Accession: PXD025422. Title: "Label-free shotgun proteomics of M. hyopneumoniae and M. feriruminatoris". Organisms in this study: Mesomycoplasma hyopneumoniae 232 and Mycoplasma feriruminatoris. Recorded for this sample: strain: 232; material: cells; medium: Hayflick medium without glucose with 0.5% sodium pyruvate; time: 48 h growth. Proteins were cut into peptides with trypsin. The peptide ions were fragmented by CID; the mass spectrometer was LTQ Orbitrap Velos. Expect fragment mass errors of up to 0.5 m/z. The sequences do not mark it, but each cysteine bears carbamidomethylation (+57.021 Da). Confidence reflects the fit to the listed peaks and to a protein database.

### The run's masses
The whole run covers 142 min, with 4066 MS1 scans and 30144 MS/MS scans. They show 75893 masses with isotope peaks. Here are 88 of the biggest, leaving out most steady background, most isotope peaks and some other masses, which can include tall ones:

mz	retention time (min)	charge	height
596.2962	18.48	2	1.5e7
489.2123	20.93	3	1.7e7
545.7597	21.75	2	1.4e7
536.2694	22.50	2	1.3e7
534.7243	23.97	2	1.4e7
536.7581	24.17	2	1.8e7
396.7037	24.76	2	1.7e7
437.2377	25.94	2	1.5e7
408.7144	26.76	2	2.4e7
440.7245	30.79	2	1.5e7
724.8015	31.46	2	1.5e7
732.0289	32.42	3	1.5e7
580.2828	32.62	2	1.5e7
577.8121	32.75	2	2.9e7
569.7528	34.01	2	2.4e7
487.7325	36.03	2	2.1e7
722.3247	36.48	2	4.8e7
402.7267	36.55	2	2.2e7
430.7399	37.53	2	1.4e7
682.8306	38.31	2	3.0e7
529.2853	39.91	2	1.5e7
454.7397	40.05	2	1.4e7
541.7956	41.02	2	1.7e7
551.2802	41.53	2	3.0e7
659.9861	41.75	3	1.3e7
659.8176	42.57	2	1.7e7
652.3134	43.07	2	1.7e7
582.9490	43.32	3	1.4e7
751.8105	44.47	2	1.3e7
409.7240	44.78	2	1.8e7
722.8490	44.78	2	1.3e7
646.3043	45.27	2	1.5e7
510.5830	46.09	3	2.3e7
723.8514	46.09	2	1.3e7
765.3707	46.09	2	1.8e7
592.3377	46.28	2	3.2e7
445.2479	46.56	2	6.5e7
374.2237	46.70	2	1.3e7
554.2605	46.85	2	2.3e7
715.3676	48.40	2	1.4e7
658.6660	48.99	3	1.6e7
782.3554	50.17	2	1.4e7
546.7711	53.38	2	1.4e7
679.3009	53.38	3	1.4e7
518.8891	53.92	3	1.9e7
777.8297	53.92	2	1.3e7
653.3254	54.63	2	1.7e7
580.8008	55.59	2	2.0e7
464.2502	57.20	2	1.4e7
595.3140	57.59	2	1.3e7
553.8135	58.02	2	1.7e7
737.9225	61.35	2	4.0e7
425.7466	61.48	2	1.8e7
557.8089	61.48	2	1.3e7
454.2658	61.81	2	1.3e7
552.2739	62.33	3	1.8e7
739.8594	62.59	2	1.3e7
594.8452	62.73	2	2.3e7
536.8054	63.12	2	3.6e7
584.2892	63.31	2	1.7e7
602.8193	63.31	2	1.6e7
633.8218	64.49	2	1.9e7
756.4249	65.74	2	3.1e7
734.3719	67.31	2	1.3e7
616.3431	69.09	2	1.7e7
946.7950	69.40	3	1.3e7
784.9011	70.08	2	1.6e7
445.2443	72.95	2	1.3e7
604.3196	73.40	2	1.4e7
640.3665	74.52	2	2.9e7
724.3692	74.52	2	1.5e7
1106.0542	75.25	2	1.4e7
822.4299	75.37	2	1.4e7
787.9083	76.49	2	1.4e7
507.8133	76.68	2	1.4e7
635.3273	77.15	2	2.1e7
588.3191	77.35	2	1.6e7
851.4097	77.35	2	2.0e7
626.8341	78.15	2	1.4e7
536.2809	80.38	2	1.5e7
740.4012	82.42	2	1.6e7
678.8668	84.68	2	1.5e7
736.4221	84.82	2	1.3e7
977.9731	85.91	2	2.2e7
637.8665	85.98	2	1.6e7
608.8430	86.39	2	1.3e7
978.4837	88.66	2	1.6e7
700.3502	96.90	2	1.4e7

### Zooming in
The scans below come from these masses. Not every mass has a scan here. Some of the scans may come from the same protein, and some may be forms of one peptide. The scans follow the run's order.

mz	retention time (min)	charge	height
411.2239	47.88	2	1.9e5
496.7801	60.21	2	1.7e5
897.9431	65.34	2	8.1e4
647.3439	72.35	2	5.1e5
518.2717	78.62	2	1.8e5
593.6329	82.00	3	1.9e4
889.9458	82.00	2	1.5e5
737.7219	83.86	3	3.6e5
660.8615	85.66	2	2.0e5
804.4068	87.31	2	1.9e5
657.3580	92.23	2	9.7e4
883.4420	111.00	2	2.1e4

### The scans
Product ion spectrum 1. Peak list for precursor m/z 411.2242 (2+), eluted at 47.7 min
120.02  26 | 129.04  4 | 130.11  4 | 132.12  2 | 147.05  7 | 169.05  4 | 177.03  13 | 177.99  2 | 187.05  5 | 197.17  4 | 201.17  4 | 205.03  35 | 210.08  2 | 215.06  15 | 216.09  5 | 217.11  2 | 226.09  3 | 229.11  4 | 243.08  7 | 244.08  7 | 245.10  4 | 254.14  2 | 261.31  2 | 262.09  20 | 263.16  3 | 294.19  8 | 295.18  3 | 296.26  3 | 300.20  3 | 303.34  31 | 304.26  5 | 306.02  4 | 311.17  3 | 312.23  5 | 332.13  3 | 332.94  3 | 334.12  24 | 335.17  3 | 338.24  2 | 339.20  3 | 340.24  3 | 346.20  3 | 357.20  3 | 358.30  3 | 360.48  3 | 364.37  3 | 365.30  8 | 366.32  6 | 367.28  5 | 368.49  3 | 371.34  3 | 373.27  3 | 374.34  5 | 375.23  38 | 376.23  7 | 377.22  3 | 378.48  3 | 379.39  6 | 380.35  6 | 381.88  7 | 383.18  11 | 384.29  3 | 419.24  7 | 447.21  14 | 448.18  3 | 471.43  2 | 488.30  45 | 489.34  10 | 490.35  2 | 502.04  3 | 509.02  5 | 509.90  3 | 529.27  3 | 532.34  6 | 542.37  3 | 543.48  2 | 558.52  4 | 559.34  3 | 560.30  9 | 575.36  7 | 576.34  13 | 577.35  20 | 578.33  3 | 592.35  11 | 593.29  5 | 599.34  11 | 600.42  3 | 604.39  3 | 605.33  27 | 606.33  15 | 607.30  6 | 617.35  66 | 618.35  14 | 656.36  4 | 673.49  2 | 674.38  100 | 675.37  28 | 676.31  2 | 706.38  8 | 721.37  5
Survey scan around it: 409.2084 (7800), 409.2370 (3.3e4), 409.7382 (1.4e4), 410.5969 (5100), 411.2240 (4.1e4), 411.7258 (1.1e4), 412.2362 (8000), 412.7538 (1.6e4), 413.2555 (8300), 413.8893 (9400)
Plausible peptides:
- FGEIIDK (prob. 99%)
From: Uncharacterized protein (mhp279, Q601C3, Mesomycoplasma hyopneumoniae)
Peak annotations: y6 674.38 | y5 617.35 | y4 488.30 | y3 375.23 | b2 205.03 | b6 675.37 | b3 334.12 | y2 262.09 | b4 447.21 | y5 isotope 618.35 | a2 177.03 | y5-H2O 599.34 | y4 isotope 489.34 | b5 560.30 | y1 147.05 | y3 isotope 376.23 | b2-H2O 187.05 | y1-NH3 130.11 | y6-H2O 656.36 | y3-H2O 357.20 | y5-H2O isotope 600.42 | b4 isotope 448.18 | b6 isotope 676.31

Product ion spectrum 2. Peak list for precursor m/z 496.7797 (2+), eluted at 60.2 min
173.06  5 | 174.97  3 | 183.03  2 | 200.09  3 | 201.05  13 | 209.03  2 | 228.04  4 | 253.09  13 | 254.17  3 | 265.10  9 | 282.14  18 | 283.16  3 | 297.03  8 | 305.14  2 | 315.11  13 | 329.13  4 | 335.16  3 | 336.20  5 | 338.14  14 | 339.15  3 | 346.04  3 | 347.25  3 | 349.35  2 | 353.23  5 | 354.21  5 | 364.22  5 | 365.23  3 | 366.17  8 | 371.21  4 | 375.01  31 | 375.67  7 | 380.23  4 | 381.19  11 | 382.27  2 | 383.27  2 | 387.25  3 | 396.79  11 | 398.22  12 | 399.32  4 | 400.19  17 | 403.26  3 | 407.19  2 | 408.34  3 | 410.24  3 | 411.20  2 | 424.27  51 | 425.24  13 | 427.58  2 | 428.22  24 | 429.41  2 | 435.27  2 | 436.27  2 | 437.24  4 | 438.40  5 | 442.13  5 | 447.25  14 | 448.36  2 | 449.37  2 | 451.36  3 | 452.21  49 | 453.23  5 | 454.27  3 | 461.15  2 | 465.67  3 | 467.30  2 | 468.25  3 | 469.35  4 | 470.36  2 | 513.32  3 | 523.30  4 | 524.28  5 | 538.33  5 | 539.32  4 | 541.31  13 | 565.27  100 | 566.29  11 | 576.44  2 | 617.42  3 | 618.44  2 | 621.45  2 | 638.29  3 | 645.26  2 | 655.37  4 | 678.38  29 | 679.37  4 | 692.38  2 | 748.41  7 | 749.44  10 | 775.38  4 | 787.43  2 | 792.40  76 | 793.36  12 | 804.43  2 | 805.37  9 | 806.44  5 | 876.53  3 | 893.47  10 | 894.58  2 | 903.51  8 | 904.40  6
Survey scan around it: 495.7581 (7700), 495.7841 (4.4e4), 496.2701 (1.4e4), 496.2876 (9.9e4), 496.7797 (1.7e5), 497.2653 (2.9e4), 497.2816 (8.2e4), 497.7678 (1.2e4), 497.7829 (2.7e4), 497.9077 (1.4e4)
Plausible peptides:
- VTNLLNYR (prob. 99%)
From: Uncharacterized protein (mhp279, Q601C3, Mesomycoplasma hyopneumoniae)
Peak annotations: y4 565.27 | y6 792.40 | y3 452.21 | y5 678.38 | b4 428.22 | a4 400.19 | y2 338.14 | y7^2+ 447.25 | b2 201.05 | b3 315.11 | b5 541.31 | y6 isotope 793.36 | y4 isotope 566.29 | y6^2+ 396.79 | y7 893.47 | b3-H2O 297.03 | y3 isotope 453.23 | a2 173.06 | b5-NH3 524.28 | b5-H2O 523.30 | y5 isotope 679.37 | y6-NH3 775.38 | b6 655.37 | b6-NH3 638.29 | b4-H2O 410.24 | y7 isotope 894.58 | b2-H2O 183.03 | b4 isotope 429.41

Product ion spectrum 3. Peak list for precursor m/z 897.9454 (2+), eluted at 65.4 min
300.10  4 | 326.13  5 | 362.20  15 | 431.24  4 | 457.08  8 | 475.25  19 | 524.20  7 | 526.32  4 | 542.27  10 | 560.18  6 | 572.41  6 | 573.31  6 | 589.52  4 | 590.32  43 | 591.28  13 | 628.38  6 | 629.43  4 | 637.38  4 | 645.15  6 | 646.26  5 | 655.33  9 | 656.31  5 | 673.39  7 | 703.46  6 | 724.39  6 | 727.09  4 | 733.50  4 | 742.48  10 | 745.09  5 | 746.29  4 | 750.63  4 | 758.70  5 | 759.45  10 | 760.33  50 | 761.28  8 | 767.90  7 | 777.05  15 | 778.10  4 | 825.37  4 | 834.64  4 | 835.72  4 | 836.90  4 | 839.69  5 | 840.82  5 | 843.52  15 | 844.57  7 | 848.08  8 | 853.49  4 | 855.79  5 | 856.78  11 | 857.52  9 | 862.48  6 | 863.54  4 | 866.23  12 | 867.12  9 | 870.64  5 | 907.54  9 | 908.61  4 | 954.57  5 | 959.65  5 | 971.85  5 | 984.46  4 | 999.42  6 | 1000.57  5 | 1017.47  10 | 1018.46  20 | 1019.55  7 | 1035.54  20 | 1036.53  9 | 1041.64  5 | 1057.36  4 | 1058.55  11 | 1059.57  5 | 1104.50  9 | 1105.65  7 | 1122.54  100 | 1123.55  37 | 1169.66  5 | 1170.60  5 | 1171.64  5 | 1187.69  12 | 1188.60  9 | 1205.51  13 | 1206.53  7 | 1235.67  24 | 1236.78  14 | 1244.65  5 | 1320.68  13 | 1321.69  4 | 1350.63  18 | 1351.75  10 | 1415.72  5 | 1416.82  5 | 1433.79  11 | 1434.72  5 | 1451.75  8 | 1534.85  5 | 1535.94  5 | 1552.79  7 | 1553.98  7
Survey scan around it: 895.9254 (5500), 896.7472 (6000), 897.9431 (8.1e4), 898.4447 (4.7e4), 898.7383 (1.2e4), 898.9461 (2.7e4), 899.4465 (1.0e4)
Plausible peptides:
- LETTDLSQM(ox)GIDLTNK (prob. 99%)
From: Uncharacterized protein (mhp279, Q601C3, Mesomycoplasma hyopneumoniae)
Peak annotations: y10 1122.54 | b7 or y7 760.33 | y5 590.32 | y10 isotope 1123.55 | y11 1235.67 | y9 1035.54 | b9-NH3 or y9-NH3 1018.46 | y4 475.25 | y12 1350.63 | y3 362.20 | y14^2+ 777.05 | y11 isotope 1236.78 | y5 isotope 591.28 | b12 1320.68 | b11 1205.51 | b13 or y13-H2O 1433.79 | b5-H2O 542.27 | y7-H2O or b7-H2O 742.48 | y12 isotope 1351.75 | b9-H2O or y9-H2O 1017.47 | b6-H2O 655.33 | y8 907.54 | y9 isotope 1036.53 | y10-H2O 1104.50 | y13 1451.75 | b6 673.39 | y10-H2O isotope 1105.65 | y14 isotope 1553.98 | b11 isotope 1206.53 | y14 1552.79 | b5 560.18 | y5-NH3 573.31 | y6 703.46 | b3-H2O 326.13 | b13-H2O 1415.72 | b13-H2O isotope 1416.82 | b12 isotope 1321.69 | y8 isotope 908.61

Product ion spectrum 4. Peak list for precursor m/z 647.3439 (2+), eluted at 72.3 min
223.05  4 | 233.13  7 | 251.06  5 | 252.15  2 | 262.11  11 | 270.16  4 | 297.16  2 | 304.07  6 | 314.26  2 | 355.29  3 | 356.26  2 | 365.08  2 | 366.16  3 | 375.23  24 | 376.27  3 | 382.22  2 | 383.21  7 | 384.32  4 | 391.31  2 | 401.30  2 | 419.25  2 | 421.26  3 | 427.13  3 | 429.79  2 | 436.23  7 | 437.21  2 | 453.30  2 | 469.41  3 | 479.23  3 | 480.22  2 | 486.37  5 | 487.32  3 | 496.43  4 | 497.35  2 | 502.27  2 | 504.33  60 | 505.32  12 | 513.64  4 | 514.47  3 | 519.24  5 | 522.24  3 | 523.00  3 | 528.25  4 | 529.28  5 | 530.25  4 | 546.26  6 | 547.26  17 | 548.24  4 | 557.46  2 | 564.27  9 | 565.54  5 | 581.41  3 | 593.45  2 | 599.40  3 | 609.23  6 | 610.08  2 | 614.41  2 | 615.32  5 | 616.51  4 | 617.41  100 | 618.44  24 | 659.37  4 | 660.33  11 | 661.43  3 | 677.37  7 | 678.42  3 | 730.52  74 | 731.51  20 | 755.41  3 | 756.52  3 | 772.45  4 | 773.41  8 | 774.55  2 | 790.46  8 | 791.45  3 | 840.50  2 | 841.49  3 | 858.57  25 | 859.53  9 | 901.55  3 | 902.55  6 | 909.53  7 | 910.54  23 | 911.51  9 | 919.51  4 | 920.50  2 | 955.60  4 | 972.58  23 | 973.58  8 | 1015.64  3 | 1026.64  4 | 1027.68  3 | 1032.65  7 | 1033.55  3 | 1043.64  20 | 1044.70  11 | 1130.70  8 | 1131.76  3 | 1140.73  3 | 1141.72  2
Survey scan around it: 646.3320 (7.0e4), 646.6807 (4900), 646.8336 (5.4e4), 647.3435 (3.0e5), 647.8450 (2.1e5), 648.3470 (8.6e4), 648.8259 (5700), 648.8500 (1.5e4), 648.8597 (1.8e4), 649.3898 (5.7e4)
Plausible peptides:
- YSANQILELSR (prob. 99%)
From: Uncharacterized protein (mhp279, Q601C3, Mesomycoplasma hyopneumoniae)
Peak annotations: y5 617.41 | y6 730.52 | y4 504.33 | y7 858.57 | y3 375.23 | y5 isotope 618.44 | y8 972.58 | y9 1043.64 | y6 isotope 731.51 | b5-NH3 547.26 | y4 isotope 505.32 | b6-NH3 660.33 | y2 262.11 | y9 isotope 1044.70 | y7 isotope 859.53 | b5 564.27 | b7-NH3 773.41 | y8 isotope 973.58 | y10 1130.70 | b7 790.46 | b9 1032.65 | b6 677.37 | b2-H2O 233.13 | b4 436.23 | b5-H2O 546.26 | b8-NH3 902.55 | b2 251.06 | y9-NH3 1026.64 | b5-NH3 isotope 548.24 | b8 919.51 | b7-H2O 772.45 | b6-H2O 659.37 | y8-NH3 955.60 | b6-NH3 isotope 661.43 | y9-NH3 isotope 1027.68 | y5-H2O 599.40 | y7-NH3 841.49 | b9-NH3 1015.64 | b6 isotope 678.42 | b9 isotope 1033.55 | y3 isotope 376.27 | b7 isotope 791.45 | b8-H2O 901.55 | y10 isotope 1131.76 | b8 isotope 920.50 | b4-NH3 419.25 | b7-NH3 isotope 774.55 | b4 isotope 437.21 | y7-H2O 840.50

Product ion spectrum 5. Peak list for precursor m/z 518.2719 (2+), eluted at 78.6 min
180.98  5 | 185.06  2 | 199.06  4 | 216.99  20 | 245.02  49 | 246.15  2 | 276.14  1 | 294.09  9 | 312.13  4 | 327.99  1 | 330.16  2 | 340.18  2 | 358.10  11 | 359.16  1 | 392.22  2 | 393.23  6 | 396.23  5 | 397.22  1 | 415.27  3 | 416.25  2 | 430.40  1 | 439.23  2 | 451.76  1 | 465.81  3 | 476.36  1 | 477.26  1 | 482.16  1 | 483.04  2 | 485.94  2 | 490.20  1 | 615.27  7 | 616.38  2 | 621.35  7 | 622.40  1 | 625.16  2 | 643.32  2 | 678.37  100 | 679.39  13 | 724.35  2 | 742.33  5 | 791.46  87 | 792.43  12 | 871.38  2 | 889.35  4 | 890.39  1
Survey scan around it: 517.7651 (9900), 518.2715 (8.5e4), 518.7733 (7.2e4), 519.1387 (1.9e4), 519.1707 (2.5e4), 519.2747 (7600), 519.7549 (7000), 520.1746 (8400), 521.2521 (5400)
Plausible peptides:
- DELGDIVFK (prob. 99%)
From: Uncharacterized protein (mhp279, Q601C3, Mesomycoplasma hyopneumoniae)
Peak annotations: y6 678.37 | y7 791.46 | b2 245.02 | a2 216.99 | y6 isotope 679.39 | y7 isotope 792.43 | b3 358.10 | y2 294.09 | y5 621.35 | a6 615.27 | y3 393.23 | b7 742.33 | y7^2+ 396.23 | b8 889.35 | b4 415.27 | b8-H2O 871.38 | a3 330.16 | b3-H2O 340.18 | b6 643.32 | y5 isotope 622.40 | b3 isotope 359.16 | b8 isotope 890.39

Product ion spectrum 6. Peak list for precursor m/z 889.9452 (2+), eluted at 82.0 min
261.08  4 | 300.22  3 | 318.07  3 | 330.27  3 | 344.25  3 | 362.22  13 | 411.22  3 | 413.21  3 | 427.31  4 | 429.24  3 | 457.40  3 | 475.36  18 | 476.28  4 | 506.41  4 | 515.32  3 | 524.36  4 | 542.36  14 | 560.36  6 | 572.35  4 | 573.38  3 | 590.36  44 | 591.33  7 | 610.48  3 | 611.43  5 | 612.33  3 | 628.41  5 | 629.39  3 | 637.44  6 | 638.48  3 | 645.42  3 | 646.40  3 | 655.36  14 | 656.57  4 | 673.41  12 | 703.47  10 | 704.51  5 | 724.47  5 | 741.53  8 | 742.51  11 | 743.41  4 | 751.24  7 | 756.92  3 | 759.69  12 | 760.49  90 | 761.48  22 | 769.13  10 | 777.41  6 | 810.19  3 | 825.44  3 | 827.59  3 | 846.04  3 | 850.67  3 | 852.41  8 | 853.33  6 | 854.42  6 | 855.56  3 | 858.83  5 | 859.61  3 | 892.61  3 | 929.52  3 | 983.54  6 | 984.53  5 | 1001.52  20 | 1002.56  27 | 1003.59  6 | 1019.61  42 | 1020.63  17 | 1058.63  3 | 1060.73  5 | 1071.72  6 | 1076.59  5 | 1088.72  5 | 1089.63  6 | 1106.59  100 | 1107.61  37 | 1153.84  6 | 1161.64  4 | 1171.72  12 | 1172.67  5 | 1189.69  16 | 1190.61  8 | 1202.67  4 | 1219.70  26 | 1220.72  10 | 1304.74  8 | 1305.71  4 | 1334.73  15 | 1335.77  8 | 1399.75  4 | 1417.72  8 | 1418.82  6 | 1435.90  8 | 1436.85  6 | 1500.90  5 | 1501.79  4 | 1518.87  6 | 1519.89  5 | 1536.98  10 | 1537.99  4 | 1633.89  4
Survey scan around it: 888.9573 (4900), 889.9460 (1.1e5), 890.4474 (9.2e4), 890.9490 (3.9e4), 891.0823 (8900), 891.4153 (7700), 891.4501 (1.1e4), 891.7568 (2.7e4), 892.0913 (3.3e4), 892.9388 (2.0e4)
Compared with scan 3, this peptide measures about 16.00 Da lighter. The peaks in common include scan 3's b5, b6, y3, y4, y5 and y6. Shifted by that mass: scan 3's b11 to 1189.69, b12 to 1304.74, y9 to 1019.61, y10 to 1106.59, y11 to 1219.70.
Plausible peptides:
- LETTDLSQMGIDLTNK (prob. 99%)
From: Uncharacterized protein (mhp279, Q601C3, Mesomycoplasma hyopneumoniae)
Peak annotations: y10 1106.59 | y7 760.49 | y5 590.36 | y9 1019.61 | y10 isotope 1107.61 | y9-NH3 or b9-NH3 1002.56 | y11 1219.70 | y7 isotope 761.48 | b9-H2O 1001.52 | y4 475.36 | y9 isotope 1020.63 | b11 1189.69 | y12 1334.73 | b6-H2O 655.36 | b5-H2O 542.36 | y3 362.22 | b11-H2O 1171.72 | b6 673.41 | y7-H2O or b7-H2O 742.51 | y14 1536.98 | y14^2+ 769.13 | y6 703.47 | y11 isotope 1220.72 | b13 1417.72 | y12 isotope 1335.77 | b11 isotope 1190.61 | b12 1304.74 | y13 1435.90 | y5 isotope 591.33 | b5 560.36 | y13 isotope 1436.85 | y10-NH3 1089.63 | b10 1076.59 | y6 isotope 704.51 | b12 isotope 1305.71 | y4 isotope 476.28 | b13-H2O 1399.75 | a11 1161.64 | y5-H2O 572.35 | b4-H2O 427.31 | y11-NH3 1202.67 | y14 isotope 1537.99 | y2 261.08 | y11^2+ 610.48 | a6 645.42 | b10-H2O 1058.63 | y4-H2O 457.40

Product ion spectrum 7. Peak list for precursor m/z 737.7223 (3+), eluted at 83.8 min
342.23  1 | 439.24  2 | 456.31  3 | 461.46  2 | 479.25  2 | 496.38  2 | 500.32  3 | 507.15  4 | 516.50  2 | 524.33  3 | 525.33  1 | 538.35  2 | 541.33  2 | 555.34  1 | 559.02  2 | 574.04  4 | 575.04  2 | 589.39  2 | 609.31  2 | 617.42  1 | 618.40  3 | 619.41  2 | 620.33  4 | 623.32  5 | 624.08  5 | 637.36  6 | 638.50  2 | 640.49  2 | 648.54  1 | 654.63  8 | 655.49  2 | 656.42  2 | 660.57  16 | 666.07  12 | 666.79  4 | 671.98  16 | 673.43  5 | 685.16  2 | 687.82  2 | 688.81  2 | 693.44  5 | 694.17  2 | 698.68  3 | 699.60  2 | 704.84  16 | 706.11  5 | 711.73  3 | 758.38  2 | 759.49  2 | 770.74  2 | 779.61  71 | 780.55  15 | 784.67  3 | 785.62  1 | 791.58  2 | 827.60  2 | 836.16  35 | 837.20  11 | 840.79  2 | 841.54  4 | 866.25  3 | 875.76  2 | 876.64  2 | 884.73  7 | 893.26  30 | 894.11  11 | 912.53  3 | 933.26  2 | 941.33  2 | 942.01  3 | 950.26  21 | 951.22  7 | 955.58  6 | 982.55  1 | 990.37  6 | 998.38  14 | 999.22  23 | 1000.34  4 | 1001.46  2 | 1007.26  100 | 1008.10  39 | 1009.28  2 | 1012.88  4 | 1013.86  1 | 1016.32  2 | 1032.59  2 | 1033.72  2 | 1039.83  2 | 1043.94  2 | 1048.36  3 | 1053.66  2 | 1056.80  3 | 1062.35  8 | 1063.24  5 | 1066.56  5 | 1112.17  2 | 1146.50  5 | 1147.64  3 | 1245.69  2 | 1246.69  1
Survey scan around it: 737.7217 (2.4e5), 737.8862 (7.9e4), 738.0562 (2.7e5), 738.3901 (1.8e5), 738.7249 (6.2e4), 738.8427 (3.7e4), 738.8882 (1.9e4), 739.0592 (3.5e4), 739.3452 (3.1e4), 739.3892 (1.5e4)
Plausible peptides:
- VVNNNLVNVVFSAHDQLSNK (prob. 99%)
From: Uncharacterized protein (mhp279, Q601C3, Mesomycoplasma hyopneumoniae)
Peak annotations: y18^2+ 1007.26 | y14^2+ 779.61 | y15^2+ 836.16 | y16^2+ 893.26 | y17^2+ 950.26 | y6 or y19^3+ 704.84 | y18^3+ 671.98 | y18-H2O^2+ 998.38 | y18-H2O^3+ 666.07 | b6 654.63 | y7 841.54 | y10^2+ 574.04 | y19^2+ 1056.80 | y8 912.53 | y4 461.46 | y11 1245.69 | y5 589.39 | b6 isotope 655.49 | y11 isotope 1246.69

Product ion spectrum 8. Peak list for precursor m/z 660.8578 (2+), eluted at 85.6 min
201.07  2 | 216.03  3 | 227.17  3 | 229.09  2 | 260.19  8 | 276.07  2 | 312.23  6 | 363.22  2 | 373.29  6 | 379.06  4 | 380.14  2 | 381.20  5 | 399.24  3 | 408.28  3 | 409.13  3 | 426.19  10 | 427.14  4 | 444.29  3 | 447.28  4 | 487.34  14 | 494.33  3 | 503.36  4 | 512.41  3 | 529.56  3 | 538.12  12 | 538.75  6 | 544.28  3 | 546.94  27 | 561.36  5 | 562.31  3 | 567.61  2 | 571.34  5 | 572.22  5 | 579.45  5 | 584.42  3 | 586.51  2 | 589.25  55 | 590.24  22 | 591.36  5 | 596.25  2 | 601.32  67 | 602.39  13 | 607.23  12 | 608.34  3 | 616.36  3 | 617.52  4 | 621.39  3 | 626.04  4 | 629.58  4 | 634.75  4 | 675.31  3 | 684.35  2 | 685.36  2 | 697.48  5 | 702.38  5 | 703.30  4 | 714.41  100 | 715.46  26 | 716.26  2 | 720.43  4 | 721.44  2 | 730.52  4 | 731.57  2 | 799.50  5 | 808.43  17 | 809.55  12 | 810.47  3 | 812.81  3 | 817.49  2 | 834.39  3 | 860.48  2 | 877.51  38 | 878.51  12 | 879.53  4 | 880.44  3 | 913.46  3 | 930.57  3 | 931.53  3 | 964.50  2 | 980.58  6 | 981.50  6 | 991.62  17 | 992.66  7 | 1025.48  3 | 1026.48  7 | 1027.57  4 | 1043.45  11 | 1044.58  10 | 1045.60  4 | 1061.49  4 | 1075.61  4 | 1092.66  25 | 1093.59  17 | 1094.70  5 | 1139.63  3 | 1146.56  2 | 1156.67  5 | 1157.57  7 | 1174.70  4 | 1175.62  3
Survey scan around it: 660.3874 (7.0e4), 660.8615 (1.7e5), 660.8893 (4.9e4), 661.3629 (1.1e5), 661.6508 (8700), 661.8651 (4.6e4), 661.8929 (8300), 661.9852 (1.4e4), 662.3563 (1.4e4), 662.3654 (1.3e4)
Plausible peptides:
- EVTNYLNNLLK (prob. 90%)
From: Uncharacterized protein (mhp279, Q601C3, Mesomycoplasma hyopneumoniae)
Peak annotations: y6 714.41 | y5 601.32 | b5-H2O 589.25 | y7 877.51 | y9^2+ 546.94 | y6 isotope 715.46 | y9 1092.66 | y8 991.62 | y9 isotope 1093.59 | y4 487.34 | y5 isotope 602.39 | y7 isotope 878.51 | b5 607.23 | b9-H2O 1043.45 | b4-H2O 426.19 | y2 260.19 | y8 isotope 992.66 | b10-NH3 1157.57 | b3-H2O 312.23 | y3 373.29 | b6-H2O 702.38 | b10-H2O 1156.67 | b6 720.43 | y9-NH3 1075.61 | b9 1061.49 | b5 isotope 608.34 | b7 834.39 | b4 444.29 | y7-NH3 860.48 | a2 201.07 | b6 isotope 721.44 | b2 229.09

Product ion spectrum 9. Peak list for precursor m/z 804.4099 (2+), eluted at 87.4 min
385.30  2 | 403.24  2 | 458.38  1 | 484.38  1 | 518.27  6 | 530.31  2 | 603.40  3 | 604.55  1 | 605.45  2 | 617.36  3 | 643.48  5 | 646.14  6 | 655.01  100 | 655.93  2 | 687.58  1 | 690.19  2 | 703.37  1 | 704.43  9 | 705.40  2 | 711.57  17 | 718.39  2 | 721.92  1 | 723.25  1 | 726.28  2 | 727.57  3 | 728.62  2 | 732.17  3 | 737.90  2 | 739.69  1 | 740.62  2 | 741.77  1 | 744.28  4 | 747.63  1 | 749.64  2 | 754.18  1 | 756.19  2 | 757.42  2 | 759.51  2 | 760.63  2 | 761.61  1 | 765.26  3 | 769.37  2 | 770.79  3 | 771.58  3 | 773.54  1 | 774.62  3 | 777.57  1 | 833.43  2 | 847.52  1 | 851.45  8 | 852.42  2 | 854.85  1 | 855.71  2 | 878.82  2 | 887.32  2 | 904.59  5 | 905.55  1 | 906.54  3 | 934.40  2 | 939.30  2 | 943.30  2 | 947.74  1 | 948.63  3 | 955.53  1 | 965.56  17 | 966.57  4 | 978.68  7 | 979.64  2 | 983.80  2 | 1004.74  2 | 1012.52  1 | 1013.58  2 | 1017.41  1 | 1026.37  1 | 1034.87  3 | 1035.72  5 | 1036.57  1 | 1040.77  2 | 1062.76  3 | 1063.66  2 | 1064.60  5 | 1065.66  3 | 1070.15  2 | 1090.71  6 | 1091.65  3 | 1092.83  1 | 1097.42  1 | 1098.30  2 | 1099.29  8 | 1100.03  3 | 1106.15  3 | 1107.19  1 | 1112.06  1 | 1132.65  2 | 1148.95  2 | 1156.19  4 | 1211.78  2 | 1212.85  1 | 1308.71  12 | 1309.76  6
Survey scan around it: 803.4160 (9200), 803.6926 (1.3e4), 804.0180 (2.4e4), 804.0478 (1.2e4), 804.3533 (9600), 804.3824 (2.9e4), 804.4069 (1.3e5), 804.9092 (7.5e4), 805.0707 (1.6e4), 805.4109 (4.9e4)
Plausible peptides:
- GEIPFVNFSVDQQK (prob. 99%)
From: Uncharacterized protein (mhp279, Q601C3, Mesomycoplasma hyopneumoniae)
Peak annotations: y11^2+ 655.01 | y12^2+ 711.57 | y8 965.56 | y11 1308.71 | y6 704.43 | y7 851.45 | b10 1090.71 | y4 518.27 | y11 isotope 1309.76 | y9 1064.60 | b8 904.59 | b6 643.48 | y8 isotope 966.57 | b10 isotope 1091.65 | y5 617.36 | y9 isotope 1065.66 | y7-H2O 833.43 | y7 isotope 852.42 | y10 1211.78 | y6 isotope 705.40 | b8 isotope 905.55 | y10 isotope 1212.85

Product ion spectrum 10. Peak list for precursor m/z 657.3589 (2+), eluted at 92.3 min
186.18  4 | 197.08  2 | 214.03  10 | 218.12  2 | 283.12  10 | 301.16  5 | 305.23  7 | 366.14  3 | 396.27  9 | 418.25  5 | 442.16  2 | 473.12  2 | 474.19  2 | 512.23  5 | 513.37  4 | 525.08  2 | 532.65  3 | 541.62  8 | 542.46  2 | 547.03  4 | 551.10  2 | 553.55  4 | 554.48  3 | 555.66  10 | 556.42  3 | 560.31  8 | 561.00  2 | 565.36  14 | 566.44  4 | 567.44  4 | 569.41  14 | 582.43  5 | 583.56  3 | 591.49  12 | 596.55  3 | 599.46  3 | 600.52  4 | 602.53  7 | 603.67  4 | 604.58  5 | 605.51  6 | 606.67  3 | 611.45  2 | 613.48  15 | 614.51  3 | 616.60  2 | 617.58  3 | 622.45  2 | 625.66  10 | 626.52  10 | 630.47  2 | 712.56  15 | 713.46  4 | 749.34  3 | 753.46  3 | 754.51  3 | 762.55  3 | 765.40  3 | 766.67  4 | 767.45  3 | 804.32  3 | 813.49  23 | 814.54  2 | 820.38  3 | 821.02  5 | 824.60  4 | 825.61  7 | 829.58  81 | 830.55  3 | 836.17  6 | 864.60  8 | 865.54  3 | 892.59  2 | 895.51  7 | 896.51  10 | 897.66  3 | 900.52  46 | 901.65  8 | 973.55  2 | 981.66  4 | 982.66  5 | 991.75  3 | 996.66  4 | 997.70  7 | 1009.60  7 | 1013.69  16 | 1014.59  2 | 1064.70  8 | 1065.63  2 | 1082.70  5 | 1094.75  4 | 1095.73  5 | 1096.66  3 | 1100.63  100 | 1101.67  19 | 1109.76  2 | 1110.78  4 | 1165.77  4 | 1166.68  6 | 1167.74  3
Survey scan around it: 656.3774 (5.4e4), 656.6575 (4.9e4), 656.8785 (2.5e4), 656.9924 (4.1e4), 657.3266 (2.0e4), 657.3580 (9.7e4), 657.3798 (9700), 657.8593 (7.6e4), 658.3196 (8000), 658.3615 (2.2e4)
Plausible peptides:
- NVSLSTFFISAK (prob. 99%)
From: Uncharacterized protein (mhp279, Q601C3, Mesomycoplasma hyopneumoniae)
Peak annotations: y10 1100.63 | y8 900.52 | y7 813.49 | y10 isotope 1101.67 | y9 1013.69 | y6 712.56 | y5 565.36 | y11-H2O^2+ 591.49 | b8 896.51 | b2 214.03 | b3-H2O 283.12 | b4-H2O 396.27 | y8 isotope 901.65 | b9 1009.60 | y3 305.23 | y10-H2O 1082.70 | y4 418.25 | b3 301.16 | y5 isotope 566.44 | y6 isotope 713.46 | a2 186.18 | b8 isotope 897.66 | b7 749.34 | y7 isotope 814.54 | y9 isotope 1014.59 | y2 218.12 | b2-NH3 197.08

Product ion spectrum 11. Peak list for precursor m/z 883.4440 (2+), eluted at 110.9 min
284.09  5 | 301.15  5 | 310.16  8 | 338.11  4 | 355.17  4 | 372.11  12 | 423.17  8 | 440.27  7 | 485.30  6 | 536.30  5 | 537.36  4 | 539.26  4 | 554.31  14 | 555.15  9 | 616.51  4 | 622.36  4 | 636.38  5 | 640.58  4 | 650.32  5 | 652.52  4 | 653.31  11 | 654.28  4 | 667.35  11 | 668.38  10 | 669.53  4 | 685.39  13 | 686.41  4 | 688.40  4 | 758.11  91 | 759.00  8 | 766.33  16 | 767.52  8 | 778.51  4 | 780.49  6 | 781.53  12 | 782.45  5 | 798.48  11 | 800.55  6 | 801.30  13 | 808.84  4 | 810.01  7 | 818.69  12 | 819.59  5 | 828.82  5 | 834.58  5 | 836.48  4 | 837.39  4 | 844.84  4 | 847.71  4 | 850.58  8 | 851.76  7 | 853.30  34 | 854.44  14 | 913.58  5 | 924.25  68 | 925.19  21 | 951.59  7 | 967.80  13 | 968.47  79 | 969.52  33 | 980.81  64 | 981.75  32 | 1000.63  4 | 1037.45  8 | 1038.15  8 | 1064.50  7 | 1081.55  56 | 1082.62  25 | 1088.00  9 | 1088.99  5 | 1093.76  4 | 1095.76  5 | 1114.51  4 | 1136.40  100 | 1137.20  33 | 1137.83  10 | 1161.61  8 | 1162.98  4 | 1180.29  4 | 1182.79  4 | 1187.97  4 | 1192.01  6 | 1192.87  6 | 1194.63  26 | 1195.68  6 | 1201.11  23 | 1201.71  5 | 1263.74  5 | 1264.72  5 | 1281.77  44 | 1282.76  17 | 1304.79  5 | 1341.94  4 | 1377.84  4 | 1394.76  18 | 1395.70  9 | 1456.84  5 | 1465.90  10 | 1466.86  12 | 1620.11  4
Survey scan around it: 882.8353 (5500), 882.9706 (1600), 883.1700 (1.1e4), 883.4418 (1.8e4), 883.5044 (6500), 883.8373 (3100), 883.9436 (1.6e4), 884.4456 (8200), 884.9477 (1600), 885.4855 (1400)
Plausible peptides:
- WNALSLIDSLNNDYK (prob. 99%)
From: Uncharacterized protein (mhp279, Q601C3, Mesomycoplasma hyopneumoniae)
Peak annotations: y8 968.47 | y9 1081.55 | y11 1281.77 | y7 853.30 | y8 isotope 969.52 | y10 1194.63 | y9 isotope 1082.62 | y12 1394.76 | y11 isotope 1282.76 | y6 766.33 | b5-H2O 554.31 | y7 isotope 854.44 | b6 685.39 | b7-NH3 or y14-H2O^2+ 781.53 | b3 372.11 | y5 653.31 | b6-H2O 667.35 | b7 798.48 | y13 1465.90 | y12 isotope 1395.70 | y2 310.16 | y6 isotope 767.52 | y9-NH3 1064.50 | b4 485.30 | b7-H2O 780.49 | y10 isotope 1195.68 | b13 1456.84 | b10-H2O 1095.76 | y11-NH3 1264.72 | b2-NH3 284.09 | b2 301.15 | y5-NH3 636.38 | y11-H2O 1263.74 | b8 913.58 | y7-NH3 836.48 | y5 isotope 654.28 | b3-NH3 355.17 | b9 1000.63 | y4 539.26 | b6 isotope 686.41

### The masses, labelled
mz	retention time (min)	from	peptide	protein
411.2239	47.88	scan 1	FGEIIDK	mhp279
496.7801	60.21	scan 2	VTNLLNYR	mhp279
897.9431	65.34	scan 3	LETTDLSQM(ox)GIDLTNK	mhp279
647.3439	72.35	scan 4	YSANQILELSR	mhp279
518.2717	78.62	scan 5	DELGDIVFK	mhp279
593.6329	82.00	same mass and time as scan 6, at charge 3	LETTDLSQMGIDLTNK	mhp279
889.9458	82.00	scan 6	LETTDLSQMGIDLTNK	mhp279
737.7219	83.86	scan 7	VVNNNLVNVVFSAHDQLSNK	mhp279
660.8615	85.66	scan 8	EVTNYLNNLLK	mhp279
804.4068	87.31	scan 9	GEIPFVNFSVDQQK	mhp279
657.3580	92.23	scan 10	NVSLSTFFISAK	mhp279
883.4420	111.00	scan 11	WNALSLIDSLNNDYK	mhp279

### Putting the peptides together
- Scans 1, 2, 3, 4, 5, 6, 7, 8, 9, 10 and 11: 10 peptides of Uncharacterized protein (mhp279, Q601C3, Mesomycoplasma hyopneumoniae). These scans cover residues 55-70, 72-78, 88-98, 143-162, 177-190, 204-218, 256-264, 294-312 and 332-343 of its 976 residues.